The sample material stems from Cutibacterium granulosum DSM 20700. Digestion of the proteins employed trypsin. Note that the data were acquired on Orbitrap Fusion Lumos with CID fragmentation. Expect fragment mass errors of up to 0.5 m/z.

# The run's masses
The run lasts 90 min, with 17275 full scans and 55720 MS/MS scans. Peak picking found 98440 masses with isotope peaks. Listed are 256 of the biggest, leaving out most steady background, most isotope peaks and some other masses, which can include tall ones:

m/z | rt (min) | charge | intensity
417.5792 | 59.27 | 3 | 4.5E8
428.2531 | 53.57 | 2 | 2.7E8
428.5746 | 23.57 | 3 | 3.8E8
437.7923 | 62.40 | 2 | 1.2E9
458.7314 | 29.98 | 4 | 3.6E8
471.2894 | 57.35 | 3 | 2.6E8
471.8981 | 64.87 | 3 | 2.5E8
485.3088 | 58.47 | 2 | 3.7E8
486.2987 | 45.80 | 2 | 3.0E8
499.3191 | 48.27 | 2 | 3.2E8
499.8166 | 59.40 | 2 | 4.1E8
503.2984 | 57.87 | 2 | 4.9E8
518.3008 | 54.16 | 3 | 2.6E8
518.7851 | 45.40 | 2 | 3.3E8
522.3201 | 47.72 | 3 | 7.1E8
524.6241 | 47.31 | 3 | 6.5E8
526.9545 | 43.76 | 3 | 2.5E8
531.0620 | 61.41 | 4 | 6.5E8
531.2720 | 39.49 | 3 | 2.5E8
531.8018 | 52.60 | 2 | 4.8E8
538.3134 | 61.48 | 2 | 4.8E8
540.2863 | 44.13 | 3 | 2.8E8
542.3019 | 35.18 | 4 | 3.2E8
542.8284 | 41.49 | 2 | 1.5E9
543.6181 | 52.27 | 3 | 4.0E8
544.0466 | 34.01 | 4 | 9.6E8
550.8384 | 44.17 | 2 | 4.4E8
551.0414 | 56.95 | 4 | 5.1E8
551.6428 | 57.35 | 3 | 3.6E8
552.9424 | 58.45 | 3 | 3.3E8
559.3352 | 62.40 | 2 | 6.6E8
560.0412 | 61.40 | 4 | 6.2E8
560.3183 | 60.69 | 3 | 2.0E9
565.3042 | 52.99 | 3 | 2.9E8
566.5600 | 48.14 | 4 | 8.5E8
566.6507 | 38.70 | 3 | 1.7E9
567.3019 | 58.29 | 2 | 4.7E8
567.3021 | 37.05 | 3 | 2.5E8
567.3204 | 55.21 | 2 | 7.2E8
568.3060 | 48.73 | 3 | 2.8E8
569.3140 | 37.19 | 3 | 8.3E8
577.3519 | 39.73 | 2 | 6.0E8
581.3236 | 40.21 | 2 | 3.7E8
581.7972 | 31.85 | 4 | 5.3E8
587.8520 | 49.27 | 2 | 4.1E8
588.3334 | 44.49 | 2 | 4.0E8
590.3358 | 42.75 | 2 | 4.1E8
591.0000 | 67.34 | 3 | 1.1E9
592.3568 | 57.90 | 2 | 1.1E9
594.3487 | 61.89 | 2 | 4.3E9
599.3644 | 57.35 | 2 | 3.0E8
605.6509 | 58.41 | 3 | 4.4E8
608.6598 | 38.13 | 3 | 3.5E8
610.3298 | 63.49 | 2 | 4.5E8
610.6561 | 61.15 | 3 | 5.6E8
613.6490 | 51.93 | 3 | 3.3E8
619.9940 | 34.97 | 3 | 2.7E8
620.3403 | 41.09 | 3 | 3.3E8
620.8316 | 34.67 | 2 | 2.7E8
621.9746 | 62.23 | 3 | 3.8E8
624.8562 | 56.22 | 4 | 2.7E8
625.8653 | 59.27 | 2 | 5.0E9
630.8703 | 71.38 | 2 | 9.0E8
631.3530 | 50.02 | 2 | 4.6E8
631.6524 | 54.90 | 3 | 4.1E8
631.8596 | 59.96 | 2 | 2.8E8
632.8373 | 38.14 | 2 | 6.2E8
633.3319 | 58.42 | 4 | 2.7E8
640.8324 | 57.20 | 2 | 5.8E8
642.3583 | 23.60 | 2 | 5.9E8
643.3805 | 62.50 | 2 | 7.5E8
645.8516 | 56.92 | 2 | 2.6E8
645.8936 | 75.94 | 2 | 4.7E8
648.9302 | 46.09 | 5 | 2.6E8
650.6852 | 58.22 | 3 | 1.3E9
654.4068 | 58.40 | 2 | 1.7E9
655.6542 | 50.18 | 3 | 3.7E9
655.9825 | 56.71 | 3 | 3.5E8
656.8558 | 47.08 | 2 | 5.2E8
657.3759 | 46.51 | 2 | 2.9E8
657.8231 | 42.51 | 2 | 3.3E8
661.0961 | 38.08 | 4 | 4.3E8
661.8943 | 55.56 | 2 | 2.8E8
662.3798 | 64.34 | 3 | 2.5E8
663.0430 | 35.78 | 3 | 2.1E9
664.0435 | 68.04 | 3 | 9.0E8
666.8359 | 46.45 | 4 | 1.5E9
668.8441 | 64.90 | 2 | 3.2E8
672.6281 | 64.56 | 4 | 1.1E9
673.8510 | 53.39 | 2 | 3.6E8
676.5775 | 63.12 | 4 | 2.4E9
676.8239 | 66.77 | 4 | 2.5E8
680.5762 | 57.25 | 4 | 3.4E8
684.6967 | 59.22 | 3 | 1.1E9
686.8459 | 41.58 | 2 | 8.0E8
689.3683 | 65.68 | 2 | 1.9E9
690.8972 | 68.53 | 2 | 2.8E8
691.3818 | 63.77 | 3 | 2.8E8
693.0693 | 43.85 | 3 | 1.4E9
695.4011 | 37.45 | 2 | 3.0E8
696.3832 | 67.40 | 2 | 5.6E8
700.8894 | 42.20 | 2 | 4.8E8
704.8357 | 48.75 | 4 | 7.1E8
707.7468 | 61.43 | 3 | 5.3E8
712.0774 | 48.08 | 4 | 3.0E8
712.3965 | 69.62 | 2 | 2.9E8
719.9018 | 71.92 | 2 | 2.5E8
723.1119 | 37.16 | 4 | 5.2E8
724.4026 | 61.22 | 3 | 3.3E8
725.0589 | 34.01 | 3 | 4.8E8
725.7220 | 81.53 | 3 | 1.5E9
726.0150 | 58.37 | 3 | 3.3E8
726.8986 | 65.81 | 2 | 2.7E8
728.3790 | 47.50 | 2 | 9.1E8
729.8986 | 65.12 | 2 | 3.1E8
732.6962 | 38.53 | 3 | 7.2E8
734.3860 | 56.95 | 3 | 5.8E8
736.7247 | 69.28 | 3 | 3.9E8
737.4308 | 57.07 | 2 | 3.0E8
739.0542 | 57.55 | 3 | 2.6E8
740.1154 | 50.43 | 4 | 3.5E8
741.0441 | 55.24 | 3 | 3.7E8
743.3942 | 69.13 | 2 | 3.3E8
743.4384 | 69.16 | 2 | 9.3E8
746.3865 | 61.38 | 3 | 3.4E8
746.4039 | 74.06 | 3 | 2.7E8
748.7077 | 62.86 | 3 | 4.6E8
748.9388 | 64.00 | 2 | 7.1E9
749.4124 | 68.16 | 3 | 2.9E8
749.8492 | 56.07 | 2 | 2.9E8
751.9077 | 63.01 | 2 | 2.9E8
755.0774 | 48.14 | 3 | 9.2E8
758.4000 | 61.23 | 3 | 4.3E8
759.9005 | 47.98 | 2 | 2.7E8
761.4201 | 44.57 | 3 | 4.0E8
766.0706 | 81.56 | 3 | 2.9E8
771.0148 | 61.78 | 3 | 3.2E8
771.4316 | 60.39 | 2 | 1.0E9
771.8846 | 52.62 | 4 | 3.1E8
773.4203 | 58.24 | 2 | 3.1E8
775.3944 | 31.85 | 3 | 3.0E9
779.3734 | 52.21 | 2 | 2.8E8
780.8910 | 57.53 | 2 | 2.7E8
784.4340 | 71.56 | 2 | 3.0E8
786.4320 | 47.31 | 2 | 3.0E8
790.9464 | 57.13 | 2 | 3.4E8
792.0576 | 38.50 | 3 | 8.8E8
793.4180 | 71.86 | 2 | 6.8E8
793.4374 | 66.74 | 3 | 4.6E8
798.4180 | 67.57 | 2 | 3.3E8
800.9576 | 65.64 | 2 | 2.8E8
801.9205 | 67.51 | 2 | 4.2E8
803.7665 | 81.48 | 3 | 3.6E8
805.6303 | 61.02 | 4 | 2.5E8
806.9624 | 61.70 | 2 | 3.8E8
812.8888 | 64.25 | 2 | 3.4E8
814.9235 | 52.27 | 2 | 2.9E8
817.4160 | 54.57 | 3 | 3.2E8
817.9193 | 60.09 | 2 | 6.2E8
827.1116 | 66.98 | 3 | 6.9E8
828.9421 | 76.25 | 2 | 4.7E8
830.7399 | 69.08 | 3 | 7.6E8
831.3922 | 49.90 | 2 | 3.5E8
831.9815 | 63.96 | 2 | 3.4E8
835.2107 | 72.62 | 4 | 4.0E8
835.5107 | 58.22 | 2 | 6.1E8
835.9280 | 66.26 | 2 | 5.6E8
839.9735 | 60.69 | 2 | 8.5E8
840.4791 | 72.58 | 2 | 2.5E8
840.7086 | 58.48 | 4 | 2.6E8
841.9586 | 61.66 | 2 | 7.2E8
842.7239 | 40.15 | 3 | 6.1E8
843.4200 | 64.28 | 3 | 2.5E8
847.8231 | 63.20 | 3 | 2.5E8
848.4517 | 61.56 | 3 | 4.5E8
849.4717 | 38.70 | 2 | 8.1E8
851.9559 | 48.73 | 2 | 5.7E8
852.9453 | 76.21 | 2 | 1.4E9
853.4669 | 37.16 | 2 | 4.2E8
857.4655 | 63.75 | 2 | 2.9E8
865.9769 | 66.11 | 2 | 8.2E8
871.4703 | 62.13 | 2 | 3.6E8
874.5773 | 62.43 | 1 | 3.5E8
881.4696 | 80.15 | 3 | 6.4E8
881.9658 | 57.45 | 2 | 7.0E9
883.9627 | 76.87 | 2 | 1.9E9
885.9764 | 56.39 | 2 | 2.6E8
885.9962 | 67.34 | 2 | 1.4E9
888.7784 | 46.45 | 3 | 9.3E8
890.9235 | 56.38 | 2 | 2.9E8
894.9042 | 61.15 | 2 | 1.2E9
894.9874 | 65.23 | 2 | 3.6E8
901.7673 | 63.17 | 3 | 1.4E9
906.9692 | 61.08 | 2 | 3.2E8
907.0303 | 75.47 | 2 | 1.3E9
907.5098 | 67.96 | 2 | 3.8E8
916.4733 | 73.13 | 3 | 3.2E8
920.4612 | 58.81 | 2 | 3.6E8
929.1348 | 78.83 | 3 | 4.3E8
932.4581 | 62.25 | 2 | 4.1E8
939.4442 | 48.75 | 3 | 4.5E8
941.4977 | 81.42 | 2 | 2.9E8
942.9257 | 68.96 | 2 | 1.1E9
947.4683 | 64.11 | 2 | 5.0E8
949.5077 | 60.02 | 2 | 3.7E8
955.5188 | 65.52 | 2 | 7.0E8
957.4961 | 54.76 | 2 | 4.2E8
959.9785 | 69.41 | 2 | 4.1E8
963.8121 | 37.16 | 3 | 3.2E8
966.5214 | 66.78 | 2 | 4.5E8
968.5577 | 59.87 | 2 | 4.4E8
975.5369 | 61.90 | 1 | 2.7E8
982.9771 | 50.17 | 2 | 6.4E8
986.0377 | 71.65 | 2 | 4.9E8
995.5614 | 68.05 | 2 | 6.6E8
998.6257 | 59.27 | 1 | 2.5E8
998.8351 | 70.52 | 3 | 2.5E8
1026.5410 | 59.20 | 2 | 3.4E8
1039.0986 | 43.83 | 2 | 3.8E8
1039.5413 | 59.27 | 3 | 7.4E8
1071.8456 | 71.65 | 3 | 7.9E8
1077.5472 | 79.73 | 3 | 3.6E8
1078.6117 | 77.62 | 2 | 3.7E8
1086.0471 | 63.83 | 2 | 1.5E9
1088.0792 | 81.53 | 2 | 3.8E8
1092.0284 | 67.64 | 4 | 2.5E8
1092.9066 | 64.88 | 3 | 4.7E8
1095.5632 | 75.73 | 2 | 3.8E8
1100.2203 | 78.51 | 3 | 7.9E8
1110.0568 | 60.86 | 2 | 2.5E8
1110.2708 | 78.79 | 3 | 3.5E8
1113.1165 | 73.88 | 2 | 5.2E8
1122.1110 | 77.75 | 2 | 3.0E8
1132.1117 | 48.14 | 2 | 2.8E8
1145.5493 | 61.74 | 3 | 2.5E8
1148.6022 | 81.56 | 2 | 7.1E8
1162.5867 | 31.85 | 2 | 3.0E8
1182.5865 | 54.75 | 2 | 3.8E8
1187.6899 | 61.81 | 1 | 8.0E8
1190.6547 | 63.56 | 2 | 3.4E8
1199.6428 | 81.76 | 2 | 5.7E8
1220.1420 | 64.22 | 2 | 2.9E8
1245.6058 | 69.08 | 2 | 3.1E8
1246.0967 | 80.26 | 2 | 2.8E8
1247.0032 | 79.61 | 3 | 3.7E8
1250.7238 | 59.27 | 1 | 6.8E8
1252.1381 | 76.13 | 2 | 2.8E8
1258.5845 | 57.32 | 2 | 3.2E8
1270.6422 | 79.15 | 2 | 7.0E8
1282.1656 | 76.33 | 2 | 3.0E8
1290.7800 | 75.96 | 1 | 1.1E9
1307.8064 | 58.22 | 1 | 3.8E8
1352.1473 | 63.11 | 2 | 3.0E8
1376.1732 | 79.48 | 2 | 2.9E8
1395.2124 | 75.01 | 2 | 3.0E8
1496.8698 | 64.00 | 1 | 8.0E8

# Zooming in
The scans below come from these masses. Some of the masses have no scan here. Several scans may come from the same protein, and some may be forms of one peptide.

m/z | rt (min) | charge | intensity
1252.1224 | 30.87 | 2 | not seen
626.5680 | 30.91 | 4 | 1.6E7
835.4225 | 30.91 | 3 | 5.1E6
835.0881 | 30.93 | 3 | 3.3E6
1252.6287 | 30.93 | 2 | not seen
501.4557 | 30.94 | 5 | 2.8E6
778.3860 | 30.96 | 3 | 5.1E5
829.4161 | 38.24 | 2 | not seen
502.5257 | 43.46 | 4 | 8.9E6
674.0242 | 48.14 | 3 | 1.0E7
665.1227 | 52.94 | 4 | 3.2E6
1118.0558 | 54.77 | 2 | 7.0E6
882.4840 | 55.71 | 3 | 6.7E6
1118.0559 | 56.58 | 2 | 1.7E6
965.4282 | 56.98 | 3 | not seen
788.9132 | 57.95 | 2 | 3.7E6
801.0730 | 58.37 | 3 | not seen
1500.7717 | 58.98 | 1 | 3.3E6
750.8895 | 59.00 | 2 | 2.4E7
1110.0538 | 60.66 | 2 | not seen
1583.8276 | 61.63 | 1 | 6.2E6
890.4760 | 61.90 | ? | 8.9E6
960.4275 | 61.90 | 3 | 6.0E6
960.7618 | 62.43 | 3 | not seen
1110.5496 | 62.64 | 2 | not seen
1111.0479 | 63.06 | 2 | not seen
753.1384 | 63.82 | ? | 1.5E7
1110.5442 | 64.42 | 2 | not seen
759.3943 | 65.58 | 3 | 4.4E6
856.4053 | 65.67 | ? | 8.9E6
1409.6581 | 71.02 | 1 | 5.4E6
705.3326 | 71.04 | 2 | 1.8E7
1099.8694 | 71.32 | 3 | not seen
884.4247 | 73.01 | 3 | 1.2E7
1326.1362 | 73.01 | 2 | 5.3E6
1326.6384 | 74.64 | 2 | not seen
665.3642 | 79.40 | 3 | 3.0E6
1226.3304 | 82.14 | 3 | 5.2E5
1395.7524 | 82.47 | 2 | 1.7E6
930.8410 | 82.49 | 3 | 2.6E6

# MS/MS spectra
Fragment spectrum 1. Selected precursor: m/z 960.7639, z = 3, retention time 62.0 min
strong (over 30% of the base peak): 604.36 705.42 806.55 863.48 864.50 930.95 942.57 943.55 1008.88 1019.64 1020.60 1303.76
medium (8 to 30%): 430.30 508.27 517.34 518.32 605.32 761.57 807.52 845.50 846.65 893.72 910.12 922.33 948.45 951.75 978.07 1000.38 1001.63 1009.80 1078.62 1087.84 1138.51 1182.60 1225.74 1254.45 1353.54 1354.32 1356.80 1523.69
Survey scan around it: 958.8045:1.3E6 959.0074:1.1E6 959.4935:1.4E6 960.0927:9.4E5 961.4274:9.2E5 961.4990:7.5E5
Putative peptide: SMN(deam)SHMTMDWMAVSSYGVGTTSSGVVR via the M+1 peak (likely); or SMNSHMTMDWMAVSSYGVGTTSSGVVR via the M+2 peak (long shot)
Either deamidation, or the instrument picked a heavier isotope.
Peak annotations under the best match: 863.48 y9, 864.50 y9 M+1, 1019.64 y11, 604.36 y6, 1020.60 y11 M+1, 806.55 y8, 1303.76 b25++, 705.42 y7, 930.95 b16++, 1008.88 b18++, 517.34 y5, 807.52 y8 M+1, 430.30 y4, 605.32 y6 M+1, 845.50 y9-H2O, 1254.45 b24++, 1182.60 y12, 1000.38 b18-NH3++ or b18-H2O++, 1001.63 y11-H2O, 1138.51 b21++, 1523.69 b13, 846.65 y9-H2O M+1, 1225.74 b23++, 1356.80 y14, 1353.54 b11

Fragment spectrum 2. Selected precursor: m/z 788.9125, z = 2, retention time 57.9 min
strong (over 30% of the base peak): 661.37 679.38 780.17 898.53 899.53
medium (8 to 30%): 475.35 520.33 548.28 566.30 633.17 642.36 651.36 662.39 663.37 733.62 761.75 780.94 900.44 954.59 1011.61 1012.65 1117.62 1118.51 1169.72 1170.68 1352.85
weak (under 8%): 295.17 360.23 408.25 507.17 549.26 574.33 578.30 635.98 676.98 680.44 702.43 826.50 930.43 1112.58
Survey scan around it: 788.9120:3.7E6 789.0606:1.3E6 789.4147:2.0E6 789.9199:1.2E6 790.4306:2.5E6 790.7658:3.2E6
Putative peptide: YMLGTLPVQVDQGR (near certain)
Peak annotations: 898.53 y8, 661.37 b6-H2O, 780.17 precursor-H2O++, 679.38 b6, 662.39 b6-H2O M+1, 1011.61 y9, 548.28 b5-H2O, 1169.72 y11, 1170.68 y11 M+1, 566.30 b5, 475.35 y4, 651.36 a6, 1012.65 y9 M+1, 295.17 b2, 1112.58 y10, 702.43 y6, 680.44 b6 M+1, 574.33 y5, 408.25 b3, 360.23 y3

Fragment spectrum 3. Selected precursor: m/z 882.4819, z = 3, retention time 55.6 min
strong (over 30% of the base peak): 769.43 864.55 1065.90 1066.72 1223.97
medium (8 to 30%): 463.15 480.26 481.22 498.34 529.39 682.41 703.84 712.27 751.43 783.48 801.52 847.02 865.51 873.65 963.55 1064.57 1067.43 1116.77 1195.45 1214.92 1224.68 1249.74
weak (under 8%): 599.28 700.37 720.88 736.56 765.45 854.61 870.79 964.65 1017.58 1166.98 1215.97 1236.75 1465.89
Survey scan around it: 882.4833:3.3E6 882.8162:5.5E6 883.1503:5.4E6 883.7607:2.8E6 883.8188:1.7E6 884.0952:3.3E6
Putative peptide: none found

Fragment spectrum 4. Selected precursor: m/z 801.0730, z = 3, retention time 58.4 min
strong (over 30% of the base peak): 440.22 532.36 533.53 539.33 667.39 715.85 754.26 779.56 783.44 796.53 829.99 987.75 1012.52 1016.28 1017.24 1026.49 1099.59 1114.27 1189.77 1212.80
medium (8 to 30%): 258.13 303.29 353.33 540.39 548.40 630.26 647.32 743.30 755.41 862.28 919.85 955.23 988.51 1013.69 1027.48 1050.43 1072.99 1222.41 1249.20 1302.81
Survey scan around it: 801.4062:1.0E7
Putative peptide: AADLGSDIKEVLYTEEQVHQR (near certain)
Peak annotations: 1016.28 y17++, 440.22 y3, 667.39 y5, 987.75 y16++, 1026.49 y8, 796.53 y6, 539.33 y4, 1114.27 b20++, 1212.80 b12, 829.99 y13++, 1099.59 b11, 1189.77 y9, 1072.99 y18++, 1027.48 y8 M+1, 630.26 b7, 743.30 b8, 303.29 y2, 1050.43 b19++, 258.13 b3, 1302.81 y10

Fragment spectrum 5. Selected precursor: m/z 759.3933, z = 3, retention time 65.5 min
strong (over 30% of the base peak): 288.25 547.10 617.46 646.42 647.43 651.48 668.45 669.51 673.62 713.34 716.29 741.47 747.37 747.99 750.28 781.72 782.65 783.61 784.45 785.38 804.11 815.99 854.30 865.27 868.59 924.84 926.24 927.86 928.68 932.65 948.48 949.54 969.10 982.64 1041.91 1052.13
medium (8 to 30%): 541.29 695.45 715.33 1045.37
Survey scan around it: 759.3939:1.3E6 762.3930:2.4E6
Putative peptide: no reliable match

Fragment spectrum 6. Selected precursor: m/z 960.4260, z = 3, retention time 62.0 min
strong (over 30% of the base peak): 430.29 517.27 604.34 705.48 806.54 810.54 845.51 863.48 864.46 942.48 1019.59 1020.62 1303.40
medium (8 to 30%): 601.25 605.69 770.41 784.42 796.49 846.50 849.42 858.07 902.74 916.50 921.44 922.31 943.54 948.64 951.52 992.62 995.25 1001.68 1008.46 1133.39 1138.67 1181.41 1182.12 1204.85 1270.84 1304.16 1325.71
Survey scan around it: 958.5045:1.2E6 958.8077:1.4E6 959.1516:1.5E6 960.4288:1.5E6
Putative peptide: SMNSHMTMDWMAVSSYGVGTTSSGVVR via the M+1 peak (toss-up); or SMN(deam)SHMTMDWMAVSSYGVGTTSSGVVR (long shot)
Either deamidation, or the instrument picked a heavier isotope.
Peak annotations under the best match: 863.48 y9, 806.54 y8, 1019.59 y11, 1303.40 b25++, 517.27 y5, 604.34 y6, 1020.62 y11 M+1, 864.46 y9 M+1, 705.48 y7, 430.29 y4, 845.51 y9-H2O, 921.44 b16-H2O++, 1181.41 b22++, 1008.46 b18++, 796.49 b14-H2O++

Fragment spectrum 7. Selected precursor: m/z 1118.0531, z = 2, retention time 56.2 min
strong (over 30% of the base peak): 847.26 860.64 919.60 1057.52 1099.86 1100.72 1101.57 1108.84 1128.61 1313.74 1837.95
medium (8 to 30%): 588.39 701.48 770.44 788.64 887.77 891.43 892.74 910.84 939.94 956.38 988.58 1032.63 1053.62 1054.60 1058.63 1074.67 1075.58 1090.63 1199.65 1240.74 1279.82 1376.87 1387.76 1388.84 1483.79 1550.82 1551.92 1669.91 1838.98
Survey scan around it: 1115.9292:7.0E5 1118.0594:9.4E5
Putative peptide: VANLPAGEGLNAATGEYVDM(ox)VK (very likely)
Peak annotations: 1837.95 y18, 919.60 y18++, 1128.61 y10, 1313.74 y12, 1057.52 y9, 1108.84 precursor-H2O++, 1838.98 y18 M+1, 956.38 y8, 1483.79 y14, 770.44 y6, 1669.91 y16, 1090.63 b12-NH3, 1199.65 y11, 1058.63 y9 M+1, 1279.82 b14

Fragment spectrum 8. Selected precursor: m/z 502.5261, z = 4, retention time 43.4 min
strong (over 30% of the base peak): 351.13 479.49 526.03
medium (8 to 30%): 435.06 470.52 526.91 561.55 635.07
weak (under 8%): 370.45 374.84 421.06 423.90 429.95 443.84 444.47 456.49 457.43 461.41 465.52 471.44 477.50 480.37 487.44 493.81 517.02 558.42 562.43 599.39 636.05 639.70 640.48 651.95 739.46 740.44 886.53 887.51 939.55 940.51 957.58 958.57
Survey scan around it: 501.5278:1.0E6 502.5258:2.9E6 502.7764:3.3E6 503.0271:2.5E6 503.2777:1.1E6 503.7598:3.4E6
Putative peptide: VLRPDGTFAPATIHIDAGR (very likely)
Peak annotations: 526.03 y10++, 479.49 b9++, 351.13 y10+++, 470.52 b9-H2O++ or y14-H2O+++, 561.55 y11++, 635.07 y12++, 443.84 b8++, 370.45 b7++, 739.46 b7, 477.50 y9++, 886.53 b8, 939.55 b9-H2O, 957.58 b9, 740.44 b7 M+1, 958.57 b9 M+1, 887.51 b8 M+1

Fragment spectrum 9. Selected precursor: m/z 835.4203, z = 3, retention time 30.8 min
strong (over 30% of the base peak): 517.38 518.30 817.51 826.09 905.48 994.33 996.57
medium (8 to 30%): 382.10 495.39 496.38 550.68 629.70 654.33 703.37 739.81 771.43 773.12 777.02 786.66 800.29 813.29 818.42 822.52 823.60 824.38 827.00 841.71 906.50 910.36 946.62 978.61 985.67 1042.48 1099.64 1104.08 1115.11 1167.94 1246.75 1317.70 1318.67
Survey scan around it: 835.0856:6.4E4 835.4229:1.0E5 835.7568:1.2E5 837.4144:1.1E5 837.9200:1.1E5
Putative peptide: AVQTLTAHGVHAAFGHSDADAGITR via the M+1 peak (very likely)
Peak annotations: 517.38 y5, 905.48 y9, 518.30 y5 M+1, 994.33 b20++, 910.36 y18++, 703.37 y7, 978.61 b10, 629.70 b13++, 1246.75 y12, 906.50 y9 M+1, 1099.64 y11, 841.71 y17++, 800.29 b16++, 818.42 y8, 813.29 y16++, 495.39 b5-H2O, 822.52 b8, 1317.70 y13, 1042.48 y10, 1318.67 y13 M+1

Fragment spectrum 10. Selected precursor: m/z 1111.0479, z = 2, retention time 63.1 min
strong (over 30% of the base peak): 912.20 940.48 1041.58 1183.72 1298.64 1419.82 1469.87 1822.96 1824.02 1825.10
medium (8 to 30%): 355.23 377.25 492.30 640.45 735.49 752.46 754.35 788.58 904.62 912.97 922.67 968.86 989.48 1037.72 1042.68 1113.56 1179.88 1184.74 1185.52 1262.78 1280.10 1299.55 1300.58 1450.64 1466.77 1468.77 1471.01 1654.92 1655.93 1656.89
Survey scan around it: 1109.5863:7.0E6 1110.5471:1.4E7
Putative peptide: VANLPAGEGLN(deam)AATGEYVDMVK via the M+1 peak (very likely)
Peak annotations: 912.20 y18++, 1822.96 y18, 940.48 y8, 1298.64 y12, 1041.58 y9, 1183.72 y11, 1299.55 y12 M+1, 1184.74 y11 M+1, 754.35 y6, 1468.77 y14, 968.86 y19++, 1655.93 y16 M+1, 1654.92 y16, 377.25 y3, 1262.78 b14-H2O, 1042.68 y9 M+1, 922.67 b10, 492.30 y4, 735.49 b8-NH3, 1037.72 b11, 752.46 b8, 904.62 b10-H2O, 1466.77 b16

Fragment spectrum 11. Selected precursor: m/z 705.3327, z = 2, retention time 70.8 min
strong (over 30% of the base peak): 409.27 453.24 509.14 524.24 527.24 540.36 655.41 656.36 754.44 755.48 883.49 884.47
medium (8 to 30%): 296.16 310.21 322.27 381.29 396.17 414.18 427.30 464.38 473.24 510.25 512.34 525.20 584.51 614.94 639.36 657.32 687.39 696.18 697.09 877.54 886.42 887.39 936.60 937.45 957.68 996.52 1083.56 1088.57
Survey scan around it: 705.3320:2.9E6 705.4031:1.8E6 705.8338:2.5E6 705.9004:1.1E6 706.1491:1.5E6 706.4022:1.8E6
Putative peptide: DPNSLEVMAMFR (near certain)
Peak annotations: 883.49 y7, 524.24 y4, 655.41 y5, 755.48 b7, 884.47 y7 M+1, 453.24 y3, 754.44 y6, 527.24 b5, 996.52 y8, 886.42 b8, 1088.57 b10, 310.21 b3-NH3, 414.18 b4, 696.18 precursor-H2O++, 322.27 y2, 1083.56 y9, 396.17 b4-H2O, 887.39 b8 M+1, 525.20 y4 M+1, 639.36 b6-NH3

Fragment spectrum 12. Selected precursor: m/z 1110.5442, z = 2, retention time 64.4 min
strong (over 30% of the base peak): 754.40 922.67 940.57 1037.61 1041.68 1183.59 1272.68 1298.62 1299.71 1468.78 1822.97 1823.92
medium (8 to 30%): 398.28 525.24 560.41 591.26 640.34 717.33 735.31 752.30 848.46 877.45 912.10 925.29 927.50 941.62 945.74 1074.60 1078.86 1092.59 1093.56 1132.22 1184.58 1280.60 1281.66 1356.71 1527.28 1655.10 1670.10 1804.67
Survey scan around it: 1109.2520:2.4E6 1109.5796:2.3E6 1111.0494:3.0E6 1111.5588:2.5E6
Compared with scan 7, the neutral mass is about 15.02 Da lighter. Shifted by that mass, divided by the ion's charge: that scan's y12 to 1298.62, y14 to 1468.78, y16 to 1655.10, y18 to 1822.97, y18++ to 912.10.
Putative peptide: VANLPAGEGLN(deam)AATGEYVDMVK (very likely)
Peak annotations: 1822.97 y18, 1298.62 y12, 1823.92 y18 M+1, 1299.71 y12 M+1, 1468.78 y14, 1183.59 y11, 1037.61 b11, 1041.68 y9, 940.57 y8, 754.40 y6, 922.67 b10, 398.28 b4, 1281.66 y12-NH3, 1655.10 y16, 1184.58 y11 M+1, 752.30 b8, 912.10 y18++, 591.26 y5, 1280.60 b14 or y12-H2O, 735.31 b8-NH3 or y14++, 941.62 y8 M+1

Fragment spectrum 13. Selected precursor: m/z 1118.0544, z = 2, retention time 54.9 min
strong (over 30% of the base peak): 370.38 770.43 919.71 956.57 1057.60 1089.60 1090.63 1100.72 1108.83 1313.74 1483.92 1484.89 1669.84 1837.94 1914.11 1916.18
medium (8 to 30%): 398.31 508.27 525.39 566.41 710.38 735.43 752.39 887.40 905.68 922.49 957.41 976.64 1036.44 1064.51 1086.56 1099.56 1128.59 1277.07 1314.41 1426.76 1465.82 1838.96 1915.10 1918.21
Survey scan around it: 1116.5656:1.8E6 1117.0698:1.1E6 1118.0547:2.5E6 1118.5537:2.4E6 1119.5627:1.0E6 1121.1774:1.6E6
The same precursor as scan 7. Shared peaks include scan 7's y8, y9, y10, y12, y14, y16, y18 and y18++.
Putative peptide: VANLPAGEGLNAATGEYVDM(ox)VK (near certain)
Peak annotations: 1837.94 y18, 919.71 y18++, 1089.60 b12-H2O, 956.57 y8, 1057.60 y9, 1313.74 y12, 1669.84 y16, 1483.92 y14, 770.43 y6, 1090.63 b12-H2O M+1, 370.38 a4, 1108.83 precursor-H2O++, 1484.89 y14 M+1, 1838.96 y18 M+1, 1128.59 y10, 1036.44 b11, 735.43 b8-NH3, 752.39 b8, 1426.76 y13, 957.41 y8 M+1, 905.68 b10-NH3, 566.41 b6, 508.27 y4, 398.31 b4, 1465.82 b16, 922.49 b10

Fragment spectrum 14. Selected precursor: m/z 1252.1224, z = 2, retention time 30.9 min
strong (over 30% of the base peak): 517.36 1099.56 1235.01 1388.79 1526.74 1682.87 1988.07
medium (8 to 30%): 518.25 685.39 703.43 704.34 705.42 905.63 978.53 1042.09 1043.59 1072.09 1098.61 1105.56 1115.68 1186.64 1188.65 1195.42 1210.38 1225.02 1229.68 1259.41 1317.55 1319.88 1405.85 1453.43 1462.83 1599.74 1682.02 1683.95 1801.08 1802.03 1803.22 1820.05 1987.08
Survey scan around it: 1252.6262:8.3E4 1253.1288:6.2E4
Putative peptide: AVQTLTAHGVHAAFGHSDADAGITR (very likely)
Peak annotations: 517.36 y5, 1099.56 y11, 1388.79 y14, 1802.03 y18-NH3, 1186.64 b12, 1317.55 y13, 703.43 y7, 1043.59 y21-H2O++, 1682.02 y17, 978.53 b10, 1987.08 b20, 905.63 y9, 518.25 y5 M+1, 1803.22 y18-NH3 M+1, 685.39 b7, 1229.68 y12-NH3 or a13, 1801.08 b18, 1098.61 b11-NH3, 1115.68 b11

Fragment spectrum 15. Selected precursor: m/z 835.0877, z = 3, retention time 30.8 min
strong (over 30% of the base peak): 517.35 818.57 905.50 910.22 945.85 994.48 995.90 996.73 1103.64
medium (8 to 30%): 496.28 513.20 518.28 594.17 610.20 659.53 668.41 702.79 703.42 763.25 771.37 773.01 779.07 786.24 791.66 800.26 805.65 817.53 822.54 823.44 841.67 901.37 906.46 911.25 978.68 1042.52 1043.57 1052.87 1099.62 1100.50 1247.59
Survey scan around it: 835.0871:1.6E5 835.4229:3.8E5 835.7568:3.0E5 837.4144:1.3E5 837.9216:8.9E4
The same neutral mass as scan 14, in a different charge state and at about the same time. Shared peaks include scan 14's b10, y5, y7, y9 and y11.
Putative peptide: AVQTLTAHGVHAAFGHSDADAGITR (near certain)
Peak annotations: 517.35 y5, 945.85 y19++, 995.90 y20++, 910.22 y18++, 818.57 y8, 905.50 y9, 703.42 y7, 518.28 y5 M+1, 800.26 b16++, 906.46 y9 M+1, 1099.62 y11, 1042.52 y10, 1043.57 y21-H2O++, 496.28 b5-NH3, 841.67 y17++, 978.68 b10, 659.53 y13++, 594.17 b12++, 1052.87 y21++, 822.54 b8, 668.41 b7-NH3

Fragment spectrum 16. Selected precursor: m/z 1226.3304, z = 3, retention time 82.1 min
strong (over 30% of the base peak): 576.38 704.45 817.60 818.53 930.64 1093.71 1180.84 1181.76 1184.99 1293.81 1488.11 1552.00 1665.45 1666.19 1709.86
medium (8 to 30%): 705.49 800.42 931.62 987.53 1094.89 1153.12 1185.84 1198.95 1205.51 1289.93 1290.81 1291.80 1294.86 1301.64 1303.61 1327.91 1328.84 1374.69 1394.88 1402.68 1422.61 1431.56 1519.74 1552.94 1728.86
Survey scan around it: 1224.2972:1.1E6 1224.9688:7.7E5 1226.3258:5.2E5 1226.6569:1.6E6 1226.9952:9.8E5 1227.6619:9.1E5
Putative peptide: DLSGSIEGKDVLIVEDIIDTGLTLSYLLQNLSSR (very likely)
Peak annotations: 576.38 y5, 817.60 y7, 930.64 y8, 704.45 y6, 1180.84 y10, 1093.71 y9, 1666.19 y15, 1293.81 y11, 1181.76 y10 M+1, 818.53 y7 M+1, 705.49 y6 M+1, 800.42 y7-NH3, 1094.89 y9 M+1, 1374.69 b26++, 931.62 y8 M+1, 1394.88 y12, 1327.91 b13, 1294.86 y11 M+1, 1328.84 b13 M+1

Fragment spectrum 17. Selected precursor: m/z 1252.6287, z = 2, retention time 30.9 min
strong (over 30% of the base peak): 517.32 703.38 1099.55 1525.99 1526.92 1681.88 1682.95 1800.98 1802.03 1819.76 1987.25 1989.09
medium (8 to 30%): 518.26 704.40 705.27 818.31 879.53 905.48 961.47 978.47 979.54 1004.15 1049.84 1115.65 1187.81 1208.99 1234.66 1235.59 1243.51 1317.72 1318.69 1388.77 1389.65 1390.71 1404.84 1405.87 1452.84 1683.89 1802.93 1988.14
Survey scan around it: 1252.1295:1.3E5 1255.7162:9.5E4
Putative peptide: AVQTLTAHGVHAAFGHSDADAGITR via the M+1 peak (very likely)
Peak annotations: 517.32 y5, 703.38 y7, 1987.25 b20, 1526.92 y15 M+1, 1681.88 y17, 1525.99 y15, 1682.95 y17 M+1, 1802.03 b18 M+1, 1800.98 b18, 1099.55 y11, 1988.14 b20 M+1, 518.26 y5 M+1, 1317.72 y13, 1115.65 b11, 978.47 b10, 1318.69 y13 M+1, 818.31 y8, 979.54 b10 M+1, 1405.87 b14 M+1, 1243.51 precursor-H2O++, 1404.84 b14, 704.40 y7 M+1, 1388.77 y14, 905.48 y9, 961.47 b10-NH3, 879.53 b9

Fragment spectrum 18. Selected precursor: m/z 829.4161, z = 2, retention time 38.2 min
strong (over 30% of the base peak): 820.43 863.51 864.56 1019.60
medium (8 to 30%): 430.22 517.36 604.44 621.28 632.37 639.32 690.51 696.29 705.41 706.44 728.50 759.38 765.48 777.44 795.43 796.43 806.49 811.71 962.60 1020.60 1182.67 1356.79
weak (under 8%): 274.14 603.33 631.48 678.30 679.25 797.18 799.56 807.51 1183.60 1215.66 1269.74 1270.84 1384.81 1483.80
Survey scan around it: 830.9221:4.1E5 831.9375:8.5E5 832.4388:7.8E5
Putative peptide: MAVSSYGVGTTSSGVVR (near certain)
Peak annotations: 863.51 y9, 1019.60 y11, 820.43 precursor-H2O++, 864.56 y9 M+1, 705.41 y7, 604.44 y6, 806.49 y8, 777.44 b8-H2O, 795.43 b8, 962.60 y10, 1182.67 y12, 1020.60 y11 M+1, 517.36 y5, 639.32 b6, 621.28 b6-H2O, 430.22 y4, 728.50 y15++, 706.44 y7 M+1, 1356.79 y14, 696.29 b7, 796.43 b8 M+1, 678.30 b7-H2O, 1483.80 b16, 807.51 y8 M+1, 1269.74 y13, 1183.60 y12 M+1, 1384.81 b15

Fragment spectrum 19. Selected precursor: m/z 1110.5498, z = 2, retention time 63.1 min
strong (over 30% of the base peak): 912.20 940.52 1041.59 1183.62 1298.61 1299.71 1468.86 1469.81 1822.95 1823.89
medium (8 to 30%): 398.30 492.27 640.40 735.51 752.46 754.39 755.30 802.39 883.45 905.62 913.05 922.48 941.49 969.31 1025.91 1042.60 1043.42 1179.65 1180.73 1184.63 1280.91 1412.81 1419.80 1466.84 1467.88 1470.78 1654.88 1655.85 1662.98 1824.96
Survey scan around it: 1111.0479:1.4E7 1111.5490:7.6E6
The same precursor as scan 12. Recurring here: scan 12's y8, y9, y11, y12, y14, y16, y18 and y18++.
Putative peptide: VANLPAGEGLN(deam)AATGEYVDMVK (near certain)
Peak annotations: 1823.89 y18 M+1, 1822.95 y18, 912.20 y18++, 1468.86 y14, 1469.81 y14 M+1, 1041.59 y9, 1298.61 y12, 940.52 y8, 1183.62 y11, 1299.71 y12 M+1, 754.39 y6, 1654.88 y16, 1042.60 y9 M+1, 1655.85 y16 M+1, 1179.65 b13, 1184.63 y11 M+1, 941.49 y8 M+1, 752.46 b8, 398.30 b4, 922.48 b10 or y8-H2O, 1467.88 b16 M+1, 1466.84 b16, 1180.73 b13 M+1, 492.27 y4, 883.45 y7, 755.30 y6 M+1, 735.51 b8-NH3, 905.62 b10-NH3

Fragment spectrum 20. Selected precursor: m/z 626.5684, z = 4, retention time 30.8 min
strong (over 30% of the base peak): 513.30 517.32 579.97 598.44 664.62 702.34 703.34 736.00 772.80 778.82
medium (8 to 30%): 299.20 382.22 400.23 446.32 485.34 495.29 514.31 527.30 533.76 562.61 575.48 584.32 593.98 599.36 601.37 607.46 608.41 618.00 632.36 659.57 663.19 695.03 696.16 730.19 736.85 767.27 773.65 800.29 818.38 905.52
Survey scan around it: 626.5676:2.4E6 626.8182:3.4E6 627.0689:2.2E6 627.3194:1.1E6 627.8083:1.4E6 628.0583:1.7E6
Same neutral mass as scan 15, at another charge and at about the same time. Recurring here: that scan's b12++, y5, y7, y8, y9 and y13++.
Putative peptide: AVQTLTAHGVHAAFGHSDADAGITR (near certain)
Peak annotations: 736.00 y22+++, 778.82 y23+++, 513.30 b5, 664.62 y20+++, 517.32 y5, 703.34 y7, 702.34 y21+++, 446.32 y4, 514.31 b5 M+1, 400.23 b4, 818.38 y8, 905.52 y9, 299.20 b3, 495.29 b5-H2O, 632.36 y6, 593.98 b12++, 382.22 b4-H2O, 695.03 y14++, 485.34 a5, 659.57 y13++

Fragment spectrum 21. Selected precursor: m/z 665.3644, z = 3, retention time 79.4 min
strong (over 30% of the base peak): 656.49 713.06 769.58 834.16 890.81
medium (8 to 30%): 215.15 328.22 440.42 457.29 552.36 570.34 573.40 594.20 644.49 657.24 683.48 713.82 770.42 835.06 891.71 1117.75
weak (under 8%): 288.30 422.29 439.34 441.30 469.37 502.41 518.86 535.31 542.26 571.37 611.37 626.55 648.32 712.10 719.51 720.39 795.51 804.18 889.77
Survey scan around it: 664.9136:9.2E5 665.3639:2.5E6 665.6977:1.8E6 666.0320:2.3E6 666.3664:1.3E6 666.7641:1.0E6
Putative peptide: TLIELIC(cam)DGVHVAADVLR (near certain)
Peak annotations: 890.81 y16++, 834.16 y15++, 713.06 y13++, 769.58 y14++, 656.49 y12++, 570.34 b5, 215.15 b2, 683.48 b6, 457.29 b4, 573.40 y5, 328.22 b3, 552.36 b5-H2O, 594.20 y16+++, 644.49 y6, 439.34 b4-H2O, 795.51 b15-H2O++, 518.86 y10++, 571.37 b5 M+1, 502.41 y4, 422.29 b7++, 288.30 y2, 626.55 b11++

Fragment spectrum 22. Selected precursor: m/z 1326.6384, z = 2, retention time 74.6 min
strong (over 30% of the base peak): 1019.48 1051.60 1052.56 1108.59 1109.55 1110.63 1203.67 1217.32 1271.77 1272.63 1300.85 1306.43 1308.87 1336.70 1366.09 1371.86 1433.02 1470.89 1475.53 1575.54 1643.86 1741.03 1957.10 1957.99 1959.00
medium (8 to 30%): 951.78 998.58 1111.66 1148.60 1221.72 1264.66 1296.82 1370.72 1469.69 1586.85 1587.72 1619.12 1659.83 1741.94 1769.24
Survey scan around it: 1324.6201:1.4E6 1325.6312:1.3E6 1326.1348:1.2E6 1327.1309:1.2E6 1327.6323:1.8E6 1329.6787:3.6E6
Putative peptide: YVGFDIPNEFVVGYGLDYAGHYR via the M+1 peak (toss-up)
Peak annotations: 1271.77 y11, 1272.63 y11 M+1, 1957.10 y17, 1051.60 y9, 1469.69 y13, 1370.72 y12, 1264.66 b11-NH3

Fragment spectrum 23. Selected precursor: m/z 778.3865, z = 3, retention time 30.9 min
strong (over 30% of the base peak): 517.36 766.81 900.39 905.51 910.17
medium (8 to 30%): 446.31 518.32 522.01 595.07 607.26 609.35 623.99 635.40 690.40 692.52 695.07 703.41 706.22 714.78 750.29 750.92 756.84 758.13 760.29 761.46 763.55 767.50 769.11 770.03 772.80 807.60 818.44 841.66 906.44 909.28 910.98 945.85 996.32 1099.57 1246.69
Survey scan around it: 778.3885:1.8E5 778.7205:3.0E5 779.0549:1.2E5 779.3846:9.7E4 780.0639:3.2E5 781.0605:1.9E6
Compared with scan 14, the neutral mass is about 170.09 Da lighter. Recurring here: scan 14's y5, y7, y9 and y11.
Putative peptide: QTLTAHGVHAAFGHSDADAGITR (near certain)
Peak annotations: 517.36 y5, 910.17 y18++, 905.51 y9, 703.41 y7, 841.66 y17++, 635.40 b6-NH3, 518.32 y5 M+1, 818.44 y8, 763.55 y15++, 906.44 y9 M+1, 522.01 y10++, 996.32 y20++, 607.26 y18+++, 1099.57 y11, 945.85 y19++, 695.07 y14++, 1246.69 y12, 446.31 y4, 623.99 y12++

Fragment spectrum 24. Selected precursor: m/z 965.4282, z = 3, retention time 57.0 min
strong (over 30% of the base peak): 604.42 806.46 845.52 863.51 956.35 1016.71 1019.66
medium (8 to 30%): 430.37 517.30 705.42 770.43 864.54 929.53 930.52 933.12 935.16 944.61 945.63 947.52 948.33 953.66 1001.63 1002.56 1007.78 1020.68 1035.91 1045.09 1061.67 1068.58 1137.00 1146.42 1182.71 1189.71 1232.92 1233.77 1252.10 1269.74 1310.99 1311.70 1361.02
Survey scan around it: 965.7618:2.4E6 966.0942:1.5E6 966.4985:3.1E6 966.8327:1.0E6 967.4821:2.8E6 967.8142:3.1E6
Compared with scan 18, this peptide measures about 1236.45 Da heavier. Recurring here: scan 18's y5, y6, y7, y8, y9, y11, y12 and y13.
Putative peptide: SMNSHMTMDWM(ox)AVSSYGVGTTSSGVVR (toss-up); or SMNSHMTM(ox)DWMAVSSYGVGTTSSGVVR (long shot); or SMNSHM(ox)TMDWMAVSSYGVGTTSSGVVR (long shot); or SM(ox)NSHMTMDWMAVSSYGVGTTSSGVVR (long shot)
The fragments leave the site open.
Peak annotations under the best match: 863.51 y9, 1019.66 y11, 1016.71 b18++, 806.46 y8, 845.52 y9-H2O, 604.42 y6, 705.42 y7, 430.37 y4, 864.54 y9 M+1, 1045.09 b19++, 517.30 y5, 929.53 b16-H2O++, 1020.68 y11 M+1, 1361.02 b26++, 1310.99 b25++, 1002.56 y11-NH3, 1146.42 b21++, 1035.91 b19-H2O++, 1232.92 b23++, 1189.71 b22++, 1137.00 b21-H2O++, 1001.63 y11-H2O, 1269.74 y13, 944.61 y10-H2O, 1182.71 y12

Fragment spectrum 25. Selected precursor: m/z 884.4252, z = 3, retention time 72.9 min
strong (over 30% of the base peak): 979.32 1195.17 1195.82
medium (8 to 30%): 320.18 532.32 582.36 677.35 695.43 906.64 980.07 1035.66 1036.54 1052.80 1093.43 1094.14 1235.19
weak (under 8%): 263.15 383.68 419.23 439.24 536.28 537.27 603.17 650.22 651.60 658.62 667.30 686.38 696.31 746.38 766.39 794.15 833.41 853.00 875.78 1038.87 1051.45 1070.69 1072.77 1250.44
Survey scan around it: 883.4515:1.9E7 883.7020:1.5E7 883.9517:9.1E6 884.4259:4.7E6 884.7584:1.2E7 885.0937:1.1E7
Putative peptide: YVGFDIPNEFVVGYGLDYAGHYR (near certain)
Peak annotations: 979.32 y17++, 1195.17 y21++, 695.43 b6, 1093.43 y19++, 582.36 b5, 1035.66 y18++ or b9, 320.18 b3, 906.64 b8, 532.32 y4, 383.68 y6++, 766.39 y6, 696.31 b6 M+1, 263.15 b2

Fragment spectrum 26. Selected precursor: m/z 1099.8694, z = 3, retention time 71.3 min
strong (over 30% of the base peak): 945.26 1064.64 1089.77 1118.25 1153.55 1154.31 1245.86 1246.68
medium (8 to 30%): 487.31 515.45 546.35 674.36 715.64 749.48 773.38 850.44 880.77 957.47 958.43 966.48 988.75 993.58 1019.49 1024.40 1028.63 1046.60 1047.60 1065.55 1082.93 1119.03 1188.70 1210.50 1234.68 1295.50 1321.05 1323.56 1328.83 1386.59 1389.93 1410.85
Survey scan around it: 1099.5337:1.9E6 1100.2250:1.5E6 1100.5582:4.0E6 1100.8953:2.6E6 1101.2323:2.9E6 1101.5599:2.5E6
Putative peptide: unidentified

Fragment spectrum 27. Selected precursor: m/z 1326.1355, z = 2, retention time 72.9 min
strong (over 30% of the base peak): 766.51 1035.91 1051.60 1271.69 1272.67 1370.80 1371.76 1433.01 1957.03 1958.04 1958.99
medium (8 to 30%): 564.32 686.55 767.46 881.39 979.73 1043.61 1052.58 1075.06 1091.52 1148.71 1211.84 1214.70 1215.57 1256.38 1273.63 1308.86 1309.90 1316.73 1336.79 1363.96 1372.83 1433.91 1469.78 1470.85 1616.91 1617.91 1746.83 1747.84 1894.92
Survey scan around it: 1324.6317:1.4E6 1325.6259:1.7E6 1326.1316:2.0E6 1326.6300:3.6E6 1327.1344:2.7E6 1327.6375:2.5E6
Putative peptide: YVGFDIPNEFVVGYGLDYAGHYR (very likely)
Peak annotations: 1958.04 y17 M+1, 1271.69 y11, 1957.03 y17, 1272.67 y11 M+1, 766.51 y6, 1051.60 y9, 1370.80 y12, 1035.91 y18++, 1052.58 y9 M+1, 1616.91 y14, 1470.85 y13 M+1, 1469.78 y13, 1214.70 y10, 767.46 y6 M+1, 1617.91 y14 M+1, 881.39 y7, 564.32 b5-H2O, 1215.57 y10 M+1

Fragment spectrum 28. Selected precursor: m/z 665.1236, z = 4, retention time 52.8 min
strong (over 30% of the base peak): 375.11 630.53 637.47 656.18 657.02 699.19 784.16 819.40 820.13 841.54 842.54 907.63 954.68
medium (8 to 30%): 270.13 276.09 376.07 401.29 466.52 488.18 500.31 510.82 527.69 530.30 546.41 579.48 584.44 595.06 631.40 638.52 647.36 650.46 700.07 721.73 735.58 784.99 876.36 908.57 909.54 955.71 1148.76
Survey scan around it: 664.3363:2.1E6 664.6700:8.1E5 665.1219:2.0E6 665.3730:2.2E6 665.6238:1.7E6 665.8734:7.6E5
Putative peptide: LRPLVAAGELAGIHAEGPFLAENRR (near certain)
Peak annotations: 784.16 y14++, 699.19 y12++, 907.63 b9, 630.53 y11++, 819.40 y15++, 466.52 y12+++, 908.57 b9 M+1, 595.06 y10++, 876.36 y16++, 650.46 b6, 530.30 y9++, 270.13 b2, 1148.76 b12, 546.41 b11++, 510.82 b10++, 584.44 y16+++, 579.48 b5, 735.58 b15++

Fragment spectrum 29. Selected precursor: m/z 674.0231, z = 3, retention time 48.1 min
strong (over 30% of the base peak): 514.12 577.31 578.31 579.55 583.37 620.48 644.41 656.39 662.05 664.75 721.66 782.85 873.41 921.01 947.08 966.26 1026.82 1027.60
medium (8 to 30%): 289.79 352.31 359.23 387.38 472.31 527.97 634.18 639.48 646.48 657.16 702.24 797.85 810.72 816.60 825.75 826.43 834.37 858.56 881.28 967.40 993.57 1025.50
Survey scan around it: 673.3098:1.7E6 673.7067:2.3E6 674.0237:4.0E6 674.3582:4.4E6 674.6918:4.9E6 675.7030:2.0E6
Putative peptide: unassigned

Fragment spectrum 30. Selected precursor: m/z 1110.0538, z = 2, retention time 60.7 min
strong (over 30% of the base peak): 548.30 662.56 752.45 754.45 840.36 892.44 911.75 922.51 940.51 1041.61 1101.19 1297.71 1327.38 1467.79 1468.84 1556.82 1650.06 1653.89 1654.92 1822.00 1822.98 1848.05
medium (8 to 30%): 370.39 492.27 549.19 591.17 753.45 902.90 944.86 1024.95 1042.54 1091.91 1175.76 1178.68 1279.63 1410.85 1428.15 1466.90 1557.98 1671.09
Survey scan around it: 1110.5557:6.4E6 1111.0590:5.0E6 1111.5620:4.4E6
Against scan 12, this peptide measures about 0.98 Da lighter. Recurring here: that scan's b8, b10, y6, y8, y9 and y18++.
Putative peptide: VANLPAGEGLNAATGEYVDMVK (near certain)
Peak annotations: 1822.00 y18, 911.75 y18++, 1467.79 y14, 754.45 y6, 1297.71 y12, 1468.84 y14 M+1, 1041.61 y9, 1822.98 y18 M+1, 1654.92 y16 M+1, 940.51 y8, 922.51 b10, 1653.89 y16, 1101.19 precursor-H2O++, 752.45 b8, 548.30 b6-H2O, 492.27 y4, 1178.68 b13, 1042.54 y9 M+1, 1279.63 y12-H2O or b14, 370.39 a4, 1410.85 y13, 1024.95 y20++, 753.45 b8 M+1

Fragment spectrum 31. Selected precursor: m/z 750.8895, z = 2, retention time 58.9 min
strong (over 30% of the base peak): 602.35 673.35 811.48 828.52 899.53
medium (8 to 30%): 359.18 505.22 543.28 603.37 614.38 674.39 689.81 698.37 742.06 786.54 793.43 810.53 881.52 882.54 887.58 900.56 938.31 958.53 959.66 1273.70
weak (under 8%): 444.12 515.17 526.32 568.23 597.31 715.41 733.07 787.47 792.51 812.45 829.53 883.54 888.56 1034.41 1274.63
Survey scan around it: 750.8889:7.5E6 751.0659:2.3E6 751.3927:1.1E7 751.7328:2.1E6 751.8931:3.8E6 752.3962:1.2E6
Putative peptide: NLTDVATLAPHVYS (near certain)
Peak annotations: 673.35 y6, 602.35 y5, 828.52 b8, 899.53 b9, 811.48 b8-NH3, 674.39 y6 M+1, 810.53 b8-H2O, 958.53 y9, 887.58 y8, 881.52 b9-H2O, 603.37 y5 M+1, 1273.70 y12, 543.28 b5, 900.56 b9 M+1, 959.66 y9 M+1, 614.38 b6, 698.37 b7-NH3 or b13++, 505.22 y4, 742.06 precursor-H2O++, 786.54 y7, 829.53 b8 M+1, 715.41 b7, 526.32 b5-NH3, 597.31 b6-NH3, 787.47 y7 M+1, 888.56 y8 M+1, 812.45 b8-NH3 M+1, 1274.63 y12 M+1

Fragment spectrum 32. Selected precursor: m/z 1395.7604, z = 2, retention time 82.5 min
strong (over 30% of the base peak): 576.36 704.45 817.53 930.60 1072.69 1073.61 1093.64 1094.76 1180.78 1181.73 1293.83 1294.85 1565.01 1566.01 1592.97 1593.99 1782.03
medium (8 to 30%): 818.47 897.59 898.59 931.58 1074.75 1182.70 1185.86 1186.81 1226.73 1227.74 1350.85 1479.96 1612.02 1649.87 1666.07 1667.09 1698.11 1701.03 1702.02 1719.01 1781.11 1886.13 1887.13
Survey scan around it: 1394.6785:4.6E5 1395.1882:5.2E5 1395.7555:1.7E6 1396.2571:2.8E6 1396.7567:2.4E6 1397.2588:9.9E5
Relative to scan 16, this peptide measures about 886.46 Da lighter. Recurring here: that scan's y5, y6, y7, y8, y9, y10, y11 and y15.
Putative peptide: DVLIVEDIIDTGLTLSYLLQNLSSR (very likely)
Peak annotations: 1180.78 y10, 1181.73 y10 M+1, 930.60 y8, 1593.99 b15-H2O M+1, 1592.97 b15-H2O, 1093.64 y9, 817.53 y7, 576.36 y5, 1094.76 y9 M+1, 1566.01 y14 M+1, 704.45 y6, 1293.83 y11, 1294.85 y11 M+1, 1565.01 y14, 897.59 b8, 1666.07 y15, 931.58 y8 M+1, 818.47 y7 M+1, 1698.11 b16, 1226.73 b11, 1667.09 y15 M+1, 1479.96 b14-H2O, 898.59 b8 M+1, 1781.11 y16

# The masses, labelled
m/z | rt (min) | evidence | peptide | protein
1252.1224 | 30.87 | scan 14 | AVQTLTAHGVHAAFGHSDADAGITR | N-acetylglucosamine-6-phosphate deacetylase (A0A9X5LSI7)
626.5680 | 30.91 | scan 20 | AVQTLTAHGVHAAFGHSDADAGITR | N-acetylglucosamine-6-phosphate deacetylase (A0A9X5LSI7)
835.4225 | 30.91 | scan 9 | AVQTLTAHGVHAAFGHSDADAGITR via the M+1 peak | N-acetylglucosamine-6-phosphate deacetylase (A0A9X5LSI7)
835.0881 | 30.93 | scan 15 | AVQTLTAHGVHAAFGHSDADAGITR | N-acetylglucosamine-6-phosphate deacetylase (A0A9X5LSI7)
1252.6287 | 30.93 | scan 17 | AVQTLTAHGVHAAFGHSDADAGITR via the M+1 peak | N-acetylglucosamine-6-phosphate deacetylase (A0A9X5LSI7)
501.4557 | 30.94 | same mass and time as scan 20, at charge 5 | AVQTLTAHGVHAAFGHSDADAGITR | N-acetylglucosamine-6-phosphate deacetylase (A0A9X5LSI7)
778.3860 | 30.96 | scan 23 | QTLTAHGVHAAFGHSDADAGITR | N-acetylglucosamine-6-phosphate deacetylase (A0A9X5LSI7)
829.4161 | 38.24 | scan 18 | MAVSSYGVGTTSSGVVR | Hypoxanthine phosphoribosyltransferase (U1GFA0)
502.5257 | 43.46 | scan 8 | VLRPDGTFAPATIHIDAGR | N-acetylglucosamine-6-phosphate deacetylase (A0A9X5LSI7)
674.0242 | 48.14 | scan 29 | not assigned | -
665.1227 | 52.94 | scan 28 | LRPLVAAGELAGIHAEGPFLAENRR | N-acetylglucosamine-6-phosphate deacetylase (A0A9X5LSI7)
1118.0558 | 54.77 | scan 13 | VANLPAGEGLNAATGEYVDM(ox)VK | groEL
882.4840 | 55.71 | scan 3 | not assigned | -
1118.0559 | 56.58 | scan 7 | VANLPAGEGLNAATGEYVDM(ox)VK | groEL
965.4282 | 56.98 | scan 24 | SMNSHMTMDWM(ox)AVSSYGVGTTSSGVVR (site uncertain) | Hypoxanthine phosphoribosyltransferase (U1GFA0)
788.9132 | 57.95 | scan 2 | YMLGTLPVQVDQGR | N-acetylglucosamine-6-phosphate deacetylase (A0A9X5LSI7)
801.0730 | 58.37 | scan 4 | AADLGSDIKEVLYTEEQVHQR | Hypoxanthine phosphoribosyltransferase (U1GFA0)
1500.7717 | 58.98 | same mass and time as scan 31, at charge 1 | NLTDVATLAPHVYS | Hypoxanthine phosphoribosyltransferase (U1GFA0)
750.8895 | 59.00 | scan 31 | NLTDVATLAPHVYS | Hypoxanthine phosphoribosyltransferase (U1GFA0)
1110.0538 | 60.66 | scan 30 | VANLPAGEGLNAATGEYVDMVK | groEL
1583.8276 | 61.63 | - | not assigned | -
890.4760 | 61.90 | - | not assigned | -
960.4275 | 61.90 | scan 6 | SMNSHMTMDWMAVSSYGVGTTSSGVVR via the M+1 peak (uncertain) | Hypoxanthine phosphoribosyltransferase (U1GFA0)
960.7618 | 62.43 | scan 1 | SMN(deam)SHMTMDWMAVSSYGVGTTSSGVVR via the M+1 peak (uncertain) | Hypoxanthine phosphoribosyltransferase (U1GFA0)
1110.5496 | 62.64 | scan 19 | VANLPAGEGLN(deam)AATGEYVDMVK | groEL
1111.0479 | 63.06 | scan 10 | VANLPAGEGLN(deam)AATGEYVDMVK via the M+1 peak | groEL
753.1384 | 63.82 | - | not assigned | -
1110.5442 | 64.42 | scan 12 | VANLPAGEGLN(deam)AATGEYVDMVK | groEL
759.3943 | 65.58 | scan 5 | not assigned | -
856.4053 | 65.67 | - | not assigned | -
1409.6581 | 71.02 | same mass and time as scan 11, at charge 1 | DPNSLEVMAMFR | Hypoxanthine phosphoribosyltransferase (U1GFA0)
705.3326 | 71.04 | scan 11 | DPNSLEVMAMFR | Hypoxanthine phosphoribosyltransferase (U1GFA0)
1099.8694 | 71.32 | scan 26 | not assigned | -
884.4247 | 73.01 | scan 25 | YVGFDIPNEFVVGYGLDYAGHYR | Hypoxanthine phosphoribosyltransferase (U1GFA0)
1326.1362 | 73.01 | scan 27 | YVGFDIPNEFVVGYGLDYAGHYR | Hypoxanthine phosphoribosyltransferase (U1GFA0)
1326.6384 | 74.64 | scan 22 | YVGFDIPNEFVVGYGLDYAGHYR via the M+1 peak (uncertain) | Hypoxanthine phosphoribosyltransferase (U1GFA0), if the peptide is right
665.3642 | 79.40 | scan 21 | TLIELIC(cam)DGVHVAADVLR | N-acetylglucosamine-6-phosphate deacetylase (A0A9X5LSI7)
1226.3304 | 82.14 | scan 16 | DLSGSIEGKDVLIVEDIIDTGLTLSYLLQNLSSR | Hypoxanthine phosphoribosyltransferase (U1GFA0)
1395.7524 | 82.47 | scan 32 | DVLIVEDIIDTGLTLSYLLQNLSSR | Hypoxanthine phosphoribosyltransferase (U1GFA0)
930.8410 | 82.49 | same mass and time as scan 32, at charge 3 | DVLIVEDIIDTGLTLSYLLQNLSSR | Hypoxanthine phosphoribosyltransferase (U1GFA0)

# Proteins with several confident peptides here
- Scans 1, 4, 6, 11, 16, 18, 24, 25, 27, 31 and 32: 8 peptides of Hypoxanthine phosphoribosyltransferase (H641_05175, U1GFA0). These scans cover residues 3-23, 59-85, 89-134 and 147-183 of its 183 residues. Scan 22 may belong here too.
- Scans 2, 8, 9, 14, 15, 17, 20, 21, 23 and 28: 6 peptides of N-acetylglucosamine-6-phosphate deacetylase (L860_08440, A0A9X5LSI7). These scans cover residues 8-26, 104-128, 170-194, 231-248 and 276-289 of its 383 residues.